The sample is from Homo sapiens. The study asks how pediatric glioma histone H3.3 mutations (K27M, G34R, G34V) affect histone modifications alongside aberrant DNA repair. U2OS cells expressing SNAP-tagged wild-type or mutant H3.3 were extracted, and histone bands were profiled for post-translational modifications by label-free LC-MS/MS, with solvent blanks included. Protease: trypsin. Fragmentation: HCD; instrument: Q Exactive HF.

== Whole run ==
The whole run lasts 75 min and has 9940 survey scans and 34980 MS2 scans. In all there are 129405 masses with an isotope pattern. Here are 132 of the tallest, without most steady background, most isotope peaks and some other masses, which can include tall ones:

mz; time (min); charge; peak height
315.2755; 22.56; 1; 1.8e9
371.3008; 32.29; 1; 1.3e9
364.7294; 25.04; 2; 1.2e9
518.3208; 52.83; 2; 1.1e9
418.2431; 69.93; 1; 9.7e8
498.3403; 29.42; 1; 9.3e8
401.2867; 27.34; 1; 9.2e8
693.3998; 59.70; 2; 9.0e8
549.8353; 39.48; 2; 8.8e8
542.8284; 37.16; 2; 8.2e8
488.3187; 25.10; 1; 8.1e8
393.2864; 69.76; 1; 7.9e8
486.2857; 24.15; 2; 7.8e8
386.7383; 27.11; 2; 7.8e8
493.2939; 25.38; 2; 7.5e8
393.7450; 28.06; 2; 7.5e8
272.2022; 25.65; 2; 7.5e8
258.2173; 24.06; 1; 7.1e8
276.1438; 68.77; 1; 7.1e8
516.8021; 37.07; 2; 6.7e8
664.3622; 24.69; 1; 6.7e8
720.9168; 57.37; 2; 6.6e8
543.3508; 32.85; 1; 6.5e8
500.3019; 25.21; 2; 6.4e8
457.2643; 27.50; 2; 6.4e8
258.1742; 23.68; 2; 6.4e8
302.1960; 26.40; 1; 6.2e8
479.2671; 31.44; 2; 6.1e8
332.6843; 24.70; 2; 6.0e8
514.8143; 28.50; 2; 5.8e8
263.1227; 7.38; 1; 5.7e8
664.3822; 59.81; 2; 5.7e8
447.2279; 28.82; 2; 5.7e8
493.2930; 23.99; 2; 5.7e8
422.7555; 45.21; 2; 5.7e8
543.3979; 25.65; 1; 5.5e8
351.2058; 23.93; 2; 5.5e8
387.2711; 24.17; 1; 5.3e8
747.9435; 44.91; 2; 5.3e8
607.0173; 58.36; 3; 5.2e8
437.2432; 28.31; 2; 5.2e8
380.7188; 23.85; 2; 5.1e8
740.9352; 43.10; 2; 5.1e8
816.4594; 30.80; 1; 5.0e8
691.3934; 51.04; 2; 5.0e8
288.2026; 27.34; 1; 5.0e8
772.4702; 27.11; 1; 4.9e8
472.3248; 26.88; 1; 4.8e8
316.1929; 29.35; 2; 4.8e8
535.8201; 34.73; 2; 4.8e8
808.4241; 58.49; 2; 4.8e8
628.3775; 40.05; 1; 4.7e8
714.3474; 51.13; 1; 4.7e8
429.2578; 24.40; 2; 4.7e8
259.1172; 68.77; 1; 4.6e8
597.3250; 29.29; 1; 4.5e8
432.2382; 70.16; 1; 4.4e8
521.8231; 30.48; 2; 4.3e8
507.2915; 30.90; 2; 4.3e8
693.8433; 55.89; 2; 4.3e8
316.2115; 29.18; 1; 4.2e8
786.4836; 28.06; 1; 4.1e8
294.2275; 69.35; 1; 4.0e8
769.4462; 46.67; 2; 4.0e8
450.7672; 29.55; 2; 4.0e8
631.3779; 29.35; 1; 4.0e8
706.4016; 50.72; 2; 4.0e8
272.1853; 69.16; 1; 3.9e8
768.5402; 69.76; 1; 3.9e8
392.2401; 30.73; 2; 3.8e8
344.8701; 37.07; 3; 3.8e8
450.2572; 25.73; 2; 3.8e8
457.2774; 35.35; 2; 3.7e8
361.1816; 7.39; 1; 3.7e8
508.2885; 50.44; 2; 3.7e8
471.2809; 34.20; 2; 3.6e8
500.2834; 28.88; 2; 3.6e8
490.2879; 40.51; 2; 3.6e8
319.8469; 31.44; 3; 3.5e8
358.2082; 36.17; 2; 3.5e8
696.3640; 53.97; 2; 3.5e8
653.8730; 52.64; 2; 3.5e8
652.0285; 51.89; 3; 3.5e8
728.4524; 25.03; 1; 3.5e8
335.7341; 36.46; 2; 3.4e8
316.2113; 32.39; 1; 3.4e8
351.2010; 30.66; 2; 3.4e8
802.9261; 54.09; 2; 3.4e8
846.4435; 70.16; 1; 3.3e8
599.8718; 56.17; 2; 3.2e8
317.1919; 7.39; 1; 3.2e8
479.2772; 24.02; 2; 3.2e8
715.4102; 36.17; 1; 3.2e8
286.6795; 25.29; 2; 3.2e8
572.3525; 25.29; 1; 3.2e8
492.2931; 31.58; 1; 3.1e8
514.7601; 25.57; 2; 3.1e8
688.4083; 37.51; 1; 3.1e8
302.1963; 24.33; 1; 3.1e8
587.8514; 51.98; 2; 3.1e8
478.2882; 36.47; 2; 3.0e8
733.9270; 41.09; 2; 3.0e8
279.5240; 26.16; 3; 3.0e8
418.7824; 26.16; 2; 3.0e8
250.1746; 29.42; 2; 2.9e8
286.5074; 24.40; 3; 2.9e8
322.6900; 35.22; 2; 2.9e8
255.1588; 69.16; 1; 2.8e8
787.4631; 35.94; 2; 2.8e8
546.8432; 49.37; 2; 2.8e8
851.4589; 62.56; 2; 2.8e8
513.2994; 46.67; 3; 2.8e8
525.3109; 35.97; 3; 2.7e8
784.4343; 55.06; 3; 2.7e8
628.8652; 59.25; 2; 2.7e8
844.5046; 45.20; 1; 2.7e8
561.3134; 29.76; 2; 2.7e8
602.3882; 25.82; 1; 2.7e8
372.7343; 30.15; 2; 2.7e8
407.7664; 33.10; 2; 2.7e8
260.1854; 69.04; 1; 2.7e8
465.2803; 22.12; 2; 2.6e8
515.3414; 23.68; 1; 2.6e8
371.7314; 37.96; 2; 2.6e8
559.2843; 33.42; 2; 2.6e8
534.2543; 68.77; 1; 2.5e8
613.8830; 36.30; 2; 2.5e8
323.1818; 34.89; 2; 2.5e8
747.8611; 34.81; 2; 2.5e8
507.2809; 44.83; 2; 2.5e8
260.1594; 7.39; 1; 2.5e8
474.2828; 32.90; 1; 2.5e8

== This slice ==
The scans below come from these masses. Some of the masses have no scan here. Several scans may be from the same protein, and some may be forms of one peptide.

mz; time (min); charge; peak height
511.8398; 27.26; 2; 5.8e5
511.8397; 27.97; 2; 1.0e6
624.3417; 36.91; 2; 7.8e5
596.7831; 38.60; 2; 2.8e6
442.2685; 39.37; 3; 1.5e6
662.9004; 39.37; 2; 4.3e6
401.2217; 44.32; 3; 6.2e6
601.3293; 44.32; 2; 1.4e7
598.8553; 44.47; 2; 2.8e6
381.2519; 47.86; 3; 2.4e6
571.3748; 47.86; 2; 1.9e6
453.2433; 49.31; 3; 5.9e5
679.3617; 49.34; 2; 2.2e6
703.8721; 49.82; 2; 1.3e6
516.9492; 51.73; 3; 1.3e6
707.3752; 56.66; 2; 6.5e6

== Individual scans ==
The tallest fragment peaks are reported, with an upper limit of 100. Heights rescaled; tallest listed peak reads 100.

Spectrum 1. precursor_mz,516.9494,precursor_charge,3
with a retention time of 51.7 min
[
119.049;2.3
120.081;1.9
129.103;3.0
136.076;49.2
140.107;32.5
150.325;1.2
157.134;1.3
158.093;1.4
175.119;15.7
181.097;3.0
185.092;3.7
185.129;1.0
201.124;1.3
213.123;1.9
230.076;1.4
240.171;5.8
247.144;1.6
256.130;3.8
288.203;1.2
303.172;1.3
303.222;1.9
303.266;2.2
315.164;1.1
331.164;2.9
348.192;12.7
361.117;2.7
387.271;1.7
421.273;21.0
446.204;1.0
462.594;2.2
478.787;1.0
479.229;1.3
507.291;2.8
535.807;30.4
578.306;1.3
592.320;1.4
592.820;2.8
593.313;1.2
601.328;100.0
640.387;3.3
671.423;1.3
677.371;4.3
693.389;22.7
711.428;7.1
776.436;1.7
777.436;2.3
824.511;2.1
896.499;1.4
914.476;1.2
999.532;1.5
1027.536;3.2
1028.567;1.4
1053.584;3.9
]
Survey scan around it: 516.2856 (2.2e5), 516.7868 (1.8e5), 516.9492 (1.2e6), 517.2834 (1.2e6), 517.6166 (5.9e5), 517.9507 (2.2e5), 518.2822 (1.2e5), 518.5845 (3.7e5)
Potential peptides: {"YK[Propionyl]MGGDIANRVLR": 0.90}
Matched peaks:
y11++: 601.33
imm Y: 136.08
y10++: 535.81
y12++: 693.39
y7++: 421.27
y1+: 175.12
b2+: 348.19
y6-NH3+: 711.43
y10-NH3+: 1053.58
y5-NH3+: 640.39
b2-NH3+: 331.16
y9++: 507.29
y11-NH3++: 592.82
int. MGGD: 361.12
y12+++: 462.59
y7-NH3+: 824.51
y3+: 387.27
int. GGD: 230.08
y11-H2O++: 592.32
y1-NH3+: 158.09
int. IA-CO: 157.13
b3+: 479.23
y2+: 288.20
y8++: 478.79
int. IA: 185.13

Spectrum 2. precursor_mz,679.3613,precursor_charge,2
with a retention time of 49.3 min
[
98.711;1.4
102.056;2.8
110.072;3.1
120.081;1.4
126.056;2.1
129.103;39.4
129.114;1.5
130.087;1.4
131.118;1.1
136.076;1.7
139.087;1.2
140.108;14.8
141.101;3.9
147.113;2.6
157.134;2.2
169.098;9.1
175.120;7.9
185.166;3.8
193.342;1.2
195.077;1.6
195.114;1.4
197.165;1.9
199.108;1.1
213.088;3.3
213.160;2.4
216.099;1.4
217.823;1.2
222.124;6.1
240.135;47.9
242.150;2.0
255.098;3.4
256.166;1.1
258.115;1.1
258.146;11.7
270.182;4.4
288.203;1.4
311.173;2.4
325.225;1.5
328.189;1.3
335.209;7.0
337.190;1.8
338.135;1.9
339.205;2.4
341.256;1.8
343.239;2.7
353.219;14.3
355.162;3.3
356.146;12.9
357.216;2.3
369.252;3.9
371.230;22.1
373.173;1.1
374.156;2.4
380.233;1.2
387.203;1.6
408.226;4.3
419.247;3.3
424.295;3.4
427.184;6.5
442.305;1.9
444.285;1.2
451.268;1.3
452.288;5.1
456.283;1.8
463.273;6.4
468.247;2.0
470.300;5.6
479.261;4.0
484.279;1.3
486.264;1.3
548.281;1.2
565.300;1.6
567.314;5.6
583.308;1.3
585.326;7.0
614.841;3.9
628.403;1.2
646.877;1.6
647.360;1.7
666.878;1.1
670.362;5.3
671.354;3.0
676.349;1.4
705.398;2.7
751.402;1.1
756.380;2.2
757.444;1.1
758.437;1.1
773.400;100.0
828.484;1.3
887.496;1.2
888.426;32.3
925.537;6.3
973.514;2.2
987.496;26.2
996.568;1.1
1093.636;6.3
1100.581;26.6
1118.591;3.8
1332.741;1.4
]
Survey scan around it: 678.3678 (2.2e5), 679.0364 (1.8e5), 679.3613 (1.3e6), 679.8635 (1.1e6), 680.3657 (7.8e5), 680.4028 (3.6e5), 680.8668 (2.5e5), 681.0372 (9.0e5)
Potential peptides: {"EKLVDPQEMLR": 0.99}
Matched peaks:
y6+: 773.40
b2-H2O+: 240.14
y7+: 888.43
y9+: 1100.58
y8+: 987.50
b3+: 371.23
b3-H2O+: 353.22
b2+: 258.15
y1+: 175.12
b5+: 585.33
b5-H2O+: 567.31
b4+: 470.30
precursor-H2O++: 670.36
b4-H2O+: 452.29
y10++: 614.84
int. LV-CO: 185.17
int. DP: 213.09
y3+: 419.25
int. PQE: 355.16
a1+: 102.06
a3+: 343.24
int. LV: 213.16
y6-NH3+: 756.38
a4+: 442.31
int. KLVD: 456.28
int. KLV: 341.26
y6++: 387.20
imm R: 129.11
y5+: 676.35
y2+: 288.20
int. LVD: 328.19

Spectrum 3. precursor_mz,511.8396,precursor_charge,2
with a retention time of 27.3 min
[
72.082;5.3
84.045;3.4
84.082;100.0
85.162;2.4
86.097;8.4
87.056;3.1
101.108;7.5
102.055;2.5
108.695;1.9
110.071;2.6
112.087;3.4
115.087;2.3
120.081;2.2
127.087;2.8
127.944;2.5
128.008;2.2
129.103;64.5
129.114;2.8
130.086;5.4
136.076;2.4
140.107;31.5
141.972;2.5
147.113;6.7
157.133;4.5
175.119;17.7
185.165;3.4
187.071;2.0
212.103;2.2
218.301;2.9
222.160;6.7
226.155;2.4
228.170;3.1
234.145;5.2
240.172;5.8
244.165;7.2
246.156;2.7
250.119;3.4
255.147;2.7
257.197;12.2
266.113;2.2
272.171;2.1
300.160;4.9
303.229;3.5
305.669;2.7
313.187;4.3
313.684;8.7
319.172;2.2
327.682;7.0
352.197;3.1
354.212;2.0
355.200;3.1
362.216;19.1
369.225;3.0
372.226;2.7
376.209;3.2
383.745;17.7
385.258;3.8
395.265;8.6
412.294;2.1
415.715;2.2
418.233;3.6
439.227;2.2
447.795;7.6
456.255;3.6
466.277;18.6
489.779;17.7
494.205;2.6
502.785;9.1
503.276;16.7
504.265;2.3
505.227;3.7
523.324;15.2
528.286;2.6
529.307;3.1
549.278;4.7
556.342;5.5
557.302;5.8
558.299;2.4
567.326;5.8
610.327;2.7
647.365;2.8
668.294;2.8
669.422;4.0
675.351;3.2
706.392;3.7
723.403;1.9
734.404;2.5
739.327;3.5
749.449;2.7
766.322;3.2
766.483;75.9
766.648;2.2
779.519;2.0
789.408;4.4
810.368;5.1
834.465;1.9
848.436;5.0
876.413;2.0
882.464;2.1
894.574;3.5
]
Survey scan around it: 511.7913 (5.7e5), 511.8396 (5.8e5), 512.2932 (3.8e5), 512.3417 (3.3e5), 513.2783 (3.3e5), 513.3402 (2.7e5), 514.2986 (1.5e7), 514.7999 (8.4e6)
Potential peptides: {"KKPLK[Propionyl]QPK": 0.90}
Matched peaks:
imm K-NH3: 84.08
y6+: 766.48
y1-H2O+: 129.10
y6++: 383.75
int. PLK[Propionyl]Q: 523.32
b2+: 257.20
int. PLK[Propionyl]: 395.27
imm L/I: 86.10
y7++: 447.80
a1+: 101.11
y2+: 244.17
y1+: 147.11
b2-NH3+: 240.17
y4+: 556.34
y1-NH3+: 130.09
y5+: 669.42
y7+: 894.57
imm Q-NH3: 84.05
y3-NH3+: 355.20
y6-NH3+: 749.45
y3+: 372.23
y2-H2O+: 226.16
y3-H2O+: 354.21
b6+: 779.52

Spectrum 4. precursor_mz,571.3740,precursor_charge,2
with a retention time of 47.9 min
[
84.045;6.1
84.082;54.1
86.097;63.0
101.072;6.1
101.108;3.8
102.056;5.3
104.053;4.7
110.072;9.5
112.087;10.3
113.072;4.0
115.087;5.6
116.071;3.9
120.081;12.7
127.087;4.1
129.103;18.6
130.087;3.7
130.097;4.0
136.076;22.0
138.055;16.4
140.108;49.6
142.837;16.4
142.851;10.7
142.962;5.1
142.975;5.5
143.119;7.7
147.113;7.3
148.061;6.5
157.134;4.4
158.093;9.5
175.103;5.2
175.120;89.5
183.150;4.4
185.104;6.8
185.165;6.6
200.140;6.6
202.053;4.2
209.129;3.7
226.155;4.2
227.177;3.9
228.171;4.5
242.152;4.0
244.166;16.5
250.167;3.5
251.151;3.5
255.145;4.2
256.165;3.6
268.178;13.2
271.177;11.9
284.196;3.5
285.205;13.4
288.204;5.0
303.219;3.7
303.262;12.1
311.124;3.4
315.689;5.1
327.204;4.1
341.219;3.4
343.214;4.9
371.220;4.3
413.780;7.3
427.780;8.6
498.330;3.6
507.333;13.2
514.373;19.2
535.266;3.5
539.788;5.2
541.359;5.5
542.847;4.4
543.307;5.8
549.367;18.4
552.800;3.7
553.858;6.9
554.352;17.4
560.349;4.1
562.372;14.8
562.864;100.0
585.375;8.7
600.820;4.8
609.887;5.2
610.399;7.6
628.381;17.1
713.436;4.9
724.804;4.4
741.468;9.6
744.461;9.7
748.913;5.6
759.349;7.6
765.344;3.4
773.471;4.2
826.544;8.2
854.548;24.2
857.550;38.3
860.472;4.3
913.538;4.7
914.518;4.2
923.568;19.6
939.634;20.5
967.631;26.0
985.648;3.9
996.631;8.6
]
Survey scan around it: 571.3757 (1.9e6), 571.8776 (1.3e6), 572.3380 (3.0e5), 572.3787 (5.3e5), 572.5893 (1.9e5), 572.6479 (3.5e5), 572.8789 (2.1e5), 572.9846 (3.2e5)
Potential peptides: {"KRLTELLLR": 0.99}
Matched peaks:
precursor-NH3++: 562.86
y1+: 175.12
imm L/I: 86.10
imm K-NH3: 84.08
y7+: 857.55
b8+: 967.63
b7+: 854.55
a8+: 939.63
y4+: 514.37
b5+: 628.38
precursor-H2O++: 562.37
b2+: 285.21
b2-NH3+: 268.18
y8++: 507.33
y2-NH3+: 271.18
imm R-NH3: 112.09
y6+: 744.46
b6+: 741.47
y1-NH3+: 158.09
y8-NH3+: 996.63
b7++: 427.78
imm E-H2O: 84.05
imm E: 102.06
y2+: 288.20
int. LL: 227.18
a1+: 101.11
y8-H2O++: 498.33

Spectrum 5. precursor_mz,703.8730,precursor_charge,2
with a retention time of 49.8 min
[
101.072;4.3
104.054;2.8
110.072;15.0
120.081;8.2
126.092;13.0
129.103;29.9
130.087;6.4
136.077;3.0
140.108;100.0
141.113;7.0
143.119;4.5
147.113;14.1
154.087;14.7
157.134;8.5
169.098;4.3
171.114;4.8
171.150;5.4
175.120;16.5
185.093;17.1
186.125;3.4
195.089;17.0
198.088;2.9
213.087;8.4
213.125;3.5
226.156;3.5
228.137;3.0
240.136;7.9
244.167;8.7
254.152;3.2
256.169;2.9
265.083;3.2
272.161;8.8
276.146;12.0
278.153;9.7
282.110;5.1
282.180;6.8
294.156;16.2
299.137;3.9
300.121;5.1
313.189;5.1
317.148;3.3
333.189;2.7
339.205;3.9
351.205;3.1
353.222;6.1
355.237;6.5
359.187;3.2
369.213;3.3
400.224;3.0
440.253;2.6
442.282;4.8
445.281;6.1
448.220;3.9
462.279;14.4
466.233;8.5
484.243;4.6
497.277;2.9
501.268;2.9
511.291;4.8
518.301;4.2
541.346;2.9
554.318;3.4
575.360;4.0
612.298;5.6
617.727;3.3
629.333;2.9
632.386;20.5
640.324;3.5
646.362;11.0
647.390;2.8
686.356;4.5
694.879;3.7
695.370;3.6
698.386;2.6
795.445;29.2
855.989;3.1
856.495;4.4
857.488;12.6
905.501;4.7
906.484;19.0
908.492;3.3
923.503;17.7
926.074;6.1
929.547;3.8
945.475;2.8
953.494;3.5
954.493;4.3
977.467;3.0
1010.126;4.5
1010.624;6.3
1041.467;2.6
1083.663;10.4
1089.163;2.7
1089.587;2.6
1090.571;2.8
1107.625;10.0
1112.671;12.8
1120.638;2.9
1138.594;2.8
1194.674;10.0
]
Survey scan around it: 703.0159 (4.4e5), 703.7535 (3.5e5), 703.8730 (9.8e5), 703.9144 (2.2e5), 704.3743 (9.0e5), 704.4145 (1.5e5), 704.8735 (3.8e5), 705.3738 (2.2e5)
Potential peptides: {"DPSK[Propionyl]QYGLK[Propionyl]MK": 0.90}
Matched peaks:
y1-H2O+: 129.10
y6+: 795.45
y5+: 632.39
y7-NH3+: 906.48
y7+: 923.50
a2+: 185.09
y3+: 462.28
y1+: 147.11
y10++: 646.36
y8+: 1107.63
y9+: 1194.67
y2+: 278.15
b4-H2O+: 466.23
b2+: 213.09
int. GLK[Propionyl]: 355.24
y1-NH3+: 130.09
b5+: 612.30
b3+: 300.12
b3-H2O+: 282.11
b4+: 484.24
imm Q: 101.07
int. YGLK[Propionyl]: 518.30
y4+: 575.36
precursor-H2O++: 694.88
precursor-NH3++: 695.37
y8++: 554.32
int. PSK[Propionyl]: 369.21
int. PSK[Propionyl]-H2O: 351.21
imm Y: 136.08
int. PSK[Propionyl]Q: 497.28
imm M: 104.05
b8+: 945.48

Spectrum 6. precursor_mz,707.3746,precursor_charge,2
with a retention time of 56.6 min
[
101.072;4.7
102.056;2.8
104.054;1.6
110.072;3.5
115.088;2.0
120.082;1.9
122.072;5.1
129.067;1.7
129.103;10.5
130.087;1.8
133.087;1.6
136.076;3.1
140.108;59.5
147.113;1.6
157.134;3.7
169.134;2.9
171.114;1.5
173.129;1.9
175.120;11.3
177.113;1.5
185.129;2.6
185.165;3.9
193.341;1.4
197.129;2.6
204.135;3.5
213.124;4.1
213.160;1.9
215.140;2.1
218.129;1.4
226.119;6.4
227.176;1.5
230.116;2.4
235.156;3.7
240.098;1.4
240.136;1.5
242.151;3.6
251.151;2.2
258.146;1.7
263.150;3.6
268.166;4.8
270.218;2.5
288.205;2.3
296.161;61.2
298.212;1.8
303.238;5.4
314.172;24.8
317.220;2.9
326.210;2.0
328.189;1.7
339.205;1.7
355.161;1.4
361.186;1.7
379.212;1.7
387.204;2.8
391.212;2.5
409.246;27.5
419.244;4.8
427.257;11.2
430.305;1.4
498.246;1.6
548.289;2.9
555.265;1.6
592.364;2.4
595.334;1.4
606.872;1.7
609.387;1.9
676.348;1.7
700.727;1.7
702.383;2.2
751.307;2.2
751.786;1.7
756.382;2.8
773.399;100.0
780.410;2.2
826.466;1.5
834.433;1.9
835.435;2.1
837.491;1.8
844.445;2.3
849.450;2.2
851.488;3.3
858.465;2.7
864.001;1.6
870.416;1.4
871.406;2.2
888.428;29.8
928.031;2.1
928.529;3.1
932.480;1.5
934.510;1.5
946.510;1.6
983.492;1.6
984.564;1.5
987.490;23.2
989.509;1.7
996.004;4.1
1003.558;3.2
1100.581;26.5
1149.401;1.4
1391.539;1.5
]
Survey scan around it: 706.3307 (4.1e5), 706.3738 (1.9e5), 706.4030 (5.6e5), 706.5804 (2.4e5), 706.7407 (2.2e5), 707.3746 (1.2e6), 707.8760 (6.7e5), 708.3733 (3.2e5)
Against scan 2, the neutral mass is about 56.03 Da heavier. The peaks in common include scan 2's y2+, y3+, y5+, y6+, y6++, y7+, y8+ and y9+. Moved by the same mass: scan 2's b2+ to 314.17, b3+ to 427.26.
Potential peptides: {"EK[Propionyl]LVDPQEMLR": 0.90}
Matched peaks:
y6+: 773.40
b2-H2O+: 296.16
y7+: 888.43
b3-H2O+: 409.25
y9+: 1100.58
b2+: 314.17
y8+: 987.49
y1+: 175.12
b3+: 427.26
int. PQ: 226.12
y3+: 419.24
imm Q: 101.07
int. LV-CO: 185.17
y4+: 548.29
y6++: 387.20
a1+: 102.06
int. K[Propionyl]L-CO: 270.22
y2+: 288.21
y7-NH3+: 871.41
int. LV: 213.16
int. K[Propionyl]L: 298.21
y5+: 676.35
int. LVD: 328.19
imm M: 104.05
b9-NH3++: 555.27
y7-H2O+: 870.42
int. PQE: 355.16

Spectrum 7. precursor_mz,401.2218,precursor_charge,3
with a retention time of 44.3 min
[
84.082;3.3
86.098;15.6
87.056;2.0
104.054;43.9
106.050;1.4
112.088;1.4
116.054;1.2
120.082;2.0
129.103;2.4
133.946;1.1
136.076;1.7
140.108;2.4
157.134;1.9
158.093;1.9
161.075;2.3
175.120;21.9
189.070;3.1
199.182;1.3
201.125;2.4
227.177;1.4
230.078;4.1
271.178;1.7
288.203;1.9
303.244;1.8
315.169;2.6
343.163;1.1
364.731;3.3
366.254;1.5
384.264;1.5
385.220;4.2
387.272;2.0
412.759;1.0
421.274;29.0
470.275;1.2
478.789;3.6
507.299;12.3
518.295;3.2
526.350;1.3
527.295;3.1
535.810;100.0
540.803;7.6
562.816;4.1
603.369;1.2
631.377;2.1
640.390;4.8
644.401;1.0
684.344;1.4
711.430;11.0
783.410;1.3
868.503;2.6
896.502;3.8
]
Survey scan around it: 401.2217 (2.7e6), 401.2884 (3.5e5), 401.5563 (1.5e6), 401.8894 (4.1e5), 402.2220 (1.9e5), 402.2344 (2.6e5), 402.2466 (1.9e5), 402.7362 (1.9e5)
Against scan 1, the neutral mass is about 347.18 Da lighter. Recurring here: scan 1's y1+, y2+, y3+, y7++, y8++, y9++ and y10++.
Potential peptides: {"MGGDIANRVLR": 0.99}
Matched peaks:
y10++: 535.81
imm M: 104.05
y7++: 421.27
y1+: 175.12
imm L/I: 86.10
y9++: 507.30
y6-NH3+: 711.43
y5-NH3+: 640.39
int. GGD: 230.08
y8++: 478.79
y6++: 364.73
b2+: 189.07
y10-NH3++: 527.30
a2+: 161.08
imm N: 87.06
y3+: 387.27
y1-NH3+: 158.09
y2+: 288.20
y2-NH3+: 271.18
imm R-NH3: 112.09
y4-NH3+: 526.35
y8-NH3++: 470.28
int. GGDI: 343.16
y7-NH3++: 412.76

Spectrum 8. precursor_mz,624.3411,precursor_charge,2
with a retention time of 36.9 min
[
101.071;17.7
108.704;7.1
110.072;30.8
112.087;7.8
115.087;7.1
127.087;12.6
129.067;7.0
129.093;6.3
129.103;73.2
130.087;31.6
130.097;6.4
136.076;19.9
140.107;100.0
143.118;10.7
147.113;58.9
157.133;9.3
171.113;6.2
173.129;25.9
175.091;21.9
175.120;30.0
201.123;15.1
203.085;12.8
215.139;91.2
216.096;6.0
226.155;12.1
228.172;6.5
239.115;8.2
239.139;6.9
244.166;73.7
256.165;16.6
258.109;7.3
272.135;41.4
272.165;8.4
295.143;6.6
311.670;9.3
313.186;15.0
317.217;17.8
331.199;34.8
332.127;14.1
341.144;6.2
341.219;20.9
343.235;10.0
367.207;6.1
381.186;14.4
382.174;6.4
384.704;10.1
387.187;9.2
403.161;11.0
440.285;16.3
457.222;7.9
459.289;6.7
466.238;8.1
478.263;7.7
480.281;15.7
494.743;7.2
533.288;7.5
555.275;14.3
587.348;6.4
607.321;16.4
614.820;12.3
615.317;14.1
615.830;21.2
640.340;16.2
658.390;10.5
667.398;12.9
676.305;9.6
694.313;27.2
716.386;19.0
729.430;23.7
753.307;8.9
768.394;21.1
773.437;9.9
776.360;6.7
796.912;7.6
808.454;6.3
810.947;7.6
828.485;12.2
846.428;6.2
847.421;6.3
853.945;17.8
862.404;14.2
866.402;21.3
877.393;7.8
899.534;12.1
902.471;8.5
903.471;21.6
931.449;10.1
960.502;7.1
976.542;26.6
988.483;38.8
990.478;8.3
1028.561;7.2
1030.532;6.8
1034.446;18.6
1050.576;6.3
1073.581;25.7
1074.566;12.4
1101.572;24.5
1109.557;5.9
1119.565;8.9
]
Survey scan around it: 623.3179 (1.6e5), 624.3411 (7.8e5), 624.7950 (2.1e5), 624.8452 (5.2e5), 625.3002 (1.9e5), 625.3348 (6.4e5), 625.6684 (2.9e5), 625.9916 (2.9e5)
Potential peptides: {"RDPSK[Propionyl]QYGLK": 0.90}
Matched peaks:
y1-H2O+: 129.10
y1+: 147.11
b2+: 272.14
b8+: 988.48
y1-NH3+: 130.09
y8+: 976.54
b9+: 1101.57
a7+: 903.47
precursor-NH3++: 615.83
b6+: 768.39
imm Y: 136.08
y3+: 317.22
imm Q: 101.07
b5+: 640.34
y4+: 480.28
b6++: 384.70
b7+: 931.45
b5-H2O++: 311.67
b7++: 466.24
b7-H2O++: 457.22
imm R-NH3: 112.09
b8++: 494.74

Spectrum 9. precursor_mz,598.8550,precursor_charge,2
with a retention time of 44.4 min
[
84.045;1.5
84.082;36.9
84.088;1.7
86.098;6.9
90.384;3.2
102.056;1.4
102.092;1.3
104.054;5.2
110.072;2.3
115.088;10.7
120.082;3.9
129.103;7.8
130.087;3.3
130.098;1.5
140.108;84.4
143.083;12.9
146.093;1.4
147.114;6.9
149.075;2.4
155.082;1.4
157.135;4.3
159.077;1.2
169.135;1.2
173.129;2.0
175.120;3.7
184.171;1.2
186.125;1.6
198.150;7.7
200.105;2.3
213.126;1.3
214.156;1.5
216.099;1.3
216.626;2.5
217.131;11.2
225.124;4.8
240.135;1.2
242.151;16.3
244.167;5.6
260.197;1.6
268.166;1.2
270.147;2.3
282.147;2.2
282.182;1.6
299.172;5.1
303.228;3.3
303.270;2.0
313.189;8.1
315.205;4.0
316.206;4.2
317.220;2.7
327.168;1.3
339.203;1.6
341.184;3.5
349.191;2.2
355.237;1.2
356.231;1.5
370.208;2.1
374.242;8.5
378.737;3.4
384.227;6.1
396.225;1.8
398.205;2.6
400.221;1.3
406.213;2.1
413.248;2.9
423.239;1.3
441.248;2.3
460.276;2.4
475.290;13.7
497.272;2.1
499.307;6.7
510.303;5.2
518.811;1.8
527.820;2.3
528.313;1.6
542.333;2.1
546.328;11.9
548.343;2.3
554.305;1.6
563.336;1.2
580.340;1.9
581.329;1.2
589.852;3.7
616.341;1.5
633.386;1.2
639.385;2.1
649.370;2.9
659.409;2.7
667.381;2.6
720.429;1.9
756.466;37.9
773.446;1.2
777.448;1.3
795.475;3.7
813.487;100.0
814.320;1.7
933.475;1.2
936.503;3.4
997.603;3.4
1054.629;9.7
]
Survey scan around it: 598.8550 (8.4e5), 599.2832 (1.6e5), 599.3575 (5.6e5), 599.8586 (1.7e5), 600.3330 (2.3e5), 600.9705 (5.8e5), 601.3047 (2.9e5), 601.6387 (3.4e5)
Potential peptides: {"AAGK[Propionyl]GPLATGGIK": 0.90}
Matched peaks:
y9+: 813.49
y8+: 756.47
imm K-NH3: 84.08
int. GK[Propionyl]: 242.15
y5+: 475.29
b2+: 143.08
y6+: 546.33
a2+: 115.09
y11+: 1054.63
y4+: 374.24
int. AGK[Propionyl]: 313.19
y1-H2O+: 129.10
imm L/I: 86.10
y1+: 147.11
y10++: 499.31
b4+: 384.23
int. GK[Propionyl]G: 299.17
precursor-H2O++: 589.85
y9-H2O+: 795.48
y10+: 997.60
y8++: 378.74
y1-NH3+: 130.09
y3+: 317.22
y7+: 659.41
b3+: 200.11
b5+: 441.25
y11++: 527.82
int. PLATGG: 497.27
int. AGK[Propionyl]G: 370.21
y11-H2O++: 518.81
int. GK[Propionyl]GP: 396.23
y2+: 260.20
int. PLA: 282.18
y6-H2O+: 528.31
int. K[Propionyl]GP: 339.20
y4-H2O+: 356.23
int. GK[Propionyl]-CO: 214.16
int. GP: 155.08
int. TGG: 216.10
b5-H2O+: 423.24
int. GPL: 268.17
y12++: 563.34
int. TG: 159.08

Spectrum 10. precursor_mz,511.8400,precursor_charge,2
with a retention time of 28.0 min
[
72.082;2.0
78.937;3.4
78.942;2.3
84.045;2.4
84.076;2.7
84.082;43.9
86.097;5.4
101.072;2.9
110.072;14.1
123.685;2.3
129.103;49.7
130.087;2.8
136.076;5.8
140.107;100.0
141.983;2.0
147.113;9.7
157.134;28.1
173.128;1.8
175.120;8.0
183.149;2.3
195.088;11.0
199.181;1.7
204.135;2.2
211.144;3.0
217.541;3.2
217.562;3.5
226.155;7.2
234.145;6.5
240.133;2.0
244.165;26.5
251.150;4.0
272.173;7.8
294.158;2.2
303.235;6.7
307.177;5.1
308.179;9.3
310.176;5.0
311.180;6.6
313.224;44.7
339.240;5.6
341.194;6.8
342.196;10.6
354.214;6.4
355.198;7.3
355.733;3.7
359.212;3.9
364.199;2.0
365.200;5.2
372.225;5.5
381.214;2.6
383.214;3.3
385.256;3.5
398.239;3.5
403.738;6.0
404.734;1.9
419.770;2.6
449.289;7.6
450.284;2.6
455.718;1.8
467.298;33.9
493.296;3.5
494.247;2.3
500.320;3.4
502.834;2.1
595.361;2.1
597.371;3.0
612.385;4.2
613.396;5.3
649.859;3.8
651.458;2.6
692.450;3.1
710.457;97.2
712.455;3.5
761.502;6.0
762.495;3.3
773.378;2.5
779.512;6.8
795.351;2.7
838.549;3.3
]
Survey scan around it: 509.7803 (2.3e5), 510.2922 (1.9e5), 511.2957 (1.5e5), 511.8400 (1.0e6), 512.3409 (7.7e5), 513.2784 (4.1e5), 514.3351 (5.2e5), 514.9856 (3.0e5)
Same precursor as scan 3. A modification may sit on another residue here, which would move the fragments between the two sites. Shared peaks include that scan's b6+, y1+, y2+ and y3+.
Potential peptides: {"K[Propionyl]KPLKQPK": 0.90}
Matched peaks:
y6+: 710.46
y1-H2O+: 129.10
b2+: 313.22
imm K-NH3: 84.08
int. PLKQ: 467.30
a1+: 157.13
y2+: 244.17
y1+: 147.11
y3-NH3+: 355.20
y2-H2O+: 226.16
b6+: 779.51
y3-H2O+: 354.21
b6-H2O+: 761.50
int. KPL: 339.24
y3+: 372.23
imm L/I: 86.10
y5+: 613.40
y6++: 355.73
y4+: 500.32
y7+: 838.55
b6-NH3+: 762.50
imm Q: 101.07
y1-NH3+: 130.09
b5+: 651.46
imm Q-NH3: 84.05
precursor-H2O++: 502.83

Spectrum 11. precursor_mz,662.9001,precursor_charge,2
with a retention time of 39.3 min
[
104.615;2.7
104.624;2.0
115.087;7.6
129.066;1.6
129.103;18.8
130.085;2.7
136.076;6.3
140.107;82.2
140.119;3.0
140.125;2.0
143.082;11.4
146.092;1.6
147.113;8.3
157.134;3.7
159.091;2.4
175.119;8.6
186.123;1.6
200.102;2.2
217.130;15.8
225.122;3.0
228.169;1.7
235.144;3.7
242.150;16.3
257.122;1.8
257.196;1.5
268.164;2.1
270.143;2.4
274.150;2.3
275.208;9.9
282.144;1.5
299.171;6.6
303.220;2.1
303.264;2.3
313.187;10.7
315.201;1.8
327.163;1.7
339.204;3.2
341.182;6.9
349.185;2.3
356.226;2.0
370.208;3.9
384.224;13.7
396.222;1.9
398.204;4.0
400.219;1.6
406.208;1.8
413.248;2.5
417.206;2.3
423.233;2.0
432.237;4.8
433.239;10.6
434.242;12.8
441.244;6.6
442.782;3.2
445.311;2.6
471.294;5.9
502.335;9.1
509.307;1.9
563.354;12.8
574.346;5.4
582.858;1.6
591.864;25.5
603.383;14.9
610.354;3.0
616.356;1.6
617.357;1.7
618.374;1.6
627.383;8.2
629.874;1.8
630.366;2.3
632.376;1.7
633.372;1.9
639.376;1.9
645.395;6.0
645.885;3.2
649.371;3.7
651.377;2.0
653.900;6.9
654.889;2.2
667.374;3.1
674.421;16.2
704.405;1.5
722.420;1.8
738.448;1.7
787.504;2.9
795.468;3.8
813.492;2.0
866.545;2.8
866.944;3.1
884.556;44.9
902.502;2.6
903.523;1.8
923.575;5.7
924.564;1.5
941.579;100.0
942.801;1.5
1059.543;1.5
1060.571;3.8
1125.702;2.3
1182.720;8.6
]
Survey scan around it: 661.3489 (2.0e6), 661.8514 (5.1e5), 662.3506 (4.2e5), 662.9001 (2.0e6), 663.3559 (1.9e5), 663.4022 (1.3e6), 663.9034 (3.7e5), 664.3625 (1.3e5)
Against scan 9, the neutral mass is about 128.09 Da heavier. Recurring here: that scan's b2+, b3+, b4+, b5+ and y1+. Shifted by that mass: that scan's y3+ to 445.31 (y4+ here), y4+ to 502.34 (y5+ here), y5+ to 603.38 (y6+ here), y6+ to 674.42 (y7+ here), y7+ to 787.50 (y8+ here).
Potential peptides: {"AAGK[Propionyl]GPLATGGIKK": 0.90}
Matched peaks:
y10+: 941.58
y9+: 884.56
y12++: 591.86
y1-H2O+: 129.10
int. GK[Propionyl]: 242.15
y7+: 674.42
y6+: 603.38
b4+: 384.22
y11++: 563.35
b2+: 143.08
int. AGK[Propionyl]: 313.19
y2+: 275.21
y5+: 502.34
y12+: 1182.72
y1+: 147.11
y13++: 627.38
a2+: 115.09
precursor-H2O++: 653.90
b5+: 441.24
int. GK[Propionyl]G: 299.17
y10++: 471.29
y10-H2O+: 923.58
b10-NH3++: 432.24
int. AGK[Propionyl]G: 370.21
int. K[Propionyl]GP: 339.20
y9++: 442.78
y8+: 787.50
y9-H2O+: 866.55
y1-NH3+: 130.09
y4+: 445.31
a5+: 413.25
y11+: 1125.70
b3+: 200.10
int. GPL: 268.16
b5-H2O+: 423.23
b7+: 651.38
b7-H2O+: 633.37
int. GK[Propionyl]GP: 396.22
b8+: 722.42
int. AG: 129.07
y12-H2O++: 582.86
y13-H2O++: 618.37
b8-H2O+: 704.41
y2-H2O+: 257.20

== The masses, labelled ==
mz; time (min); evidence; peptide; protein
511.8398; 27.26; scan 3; KKPLK[Propionyl]QPK; TMA7
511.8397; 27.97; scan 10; K[Propionyl]KPLKQPK; TMA7
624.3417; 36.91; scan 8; RDPSK[Propionyl]QYGLK; PA2G4
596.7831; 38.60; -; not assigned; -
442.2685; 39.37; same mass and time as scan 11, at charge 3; AAGK[Propionyl]GPLATGGIKK; TMA7
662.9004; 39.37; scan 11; AAGK[Propionyl]GPLATGGIKK; TMA7
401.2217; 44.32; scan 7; MGGDIANRVLR; PA2G4
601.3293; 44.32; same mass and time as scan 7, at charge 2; MGGDIANRVLR; PA2G4
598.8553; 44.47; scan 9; AAGK[Propionyl]GPLATGGIK; TMA7
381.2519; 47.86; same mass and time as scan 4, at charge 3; KRLTELLLR; FDXR
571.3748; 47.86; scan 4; KRLTELLLR; FDXR
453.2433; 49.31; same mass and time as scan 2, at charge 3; EKLVDPQEMLR; FDXR
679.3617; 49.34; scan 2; EKLVDPQEMLR; FDXR
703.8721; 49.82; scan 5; DPSK[Propionyl]QYGLK[Propionyl]MK; PA2G4
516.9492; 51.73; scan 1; YK[Propionyl]MGGDIANRVLR; PA2G4
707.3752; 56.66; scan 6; EK[Propionyl]LVDPQEMLR; FDXR

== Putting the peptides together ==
- Scans 1, 5, 7 and 8: 4 peptides of Proliferation-associated protein 2G4 (PA2G4, Q9UQ80). These scans cover residues 21-33 and 249-260 of its 394 residues.
- Scans 2, 4 and 6: 2 peptides of NADPH:adrenodoxin oxidoreductase, mitochondrial (FDXR, P22570). These scans cover residues 274-282 and 477-487 of its 491 residues.
- Scans 3, 9, 10 and 11: 3 peptides of Translation machinery-associated protein 7 (TMA7, Q9Y2S6). These scans cover residues 9-16 and 47-60 of its 64 residues.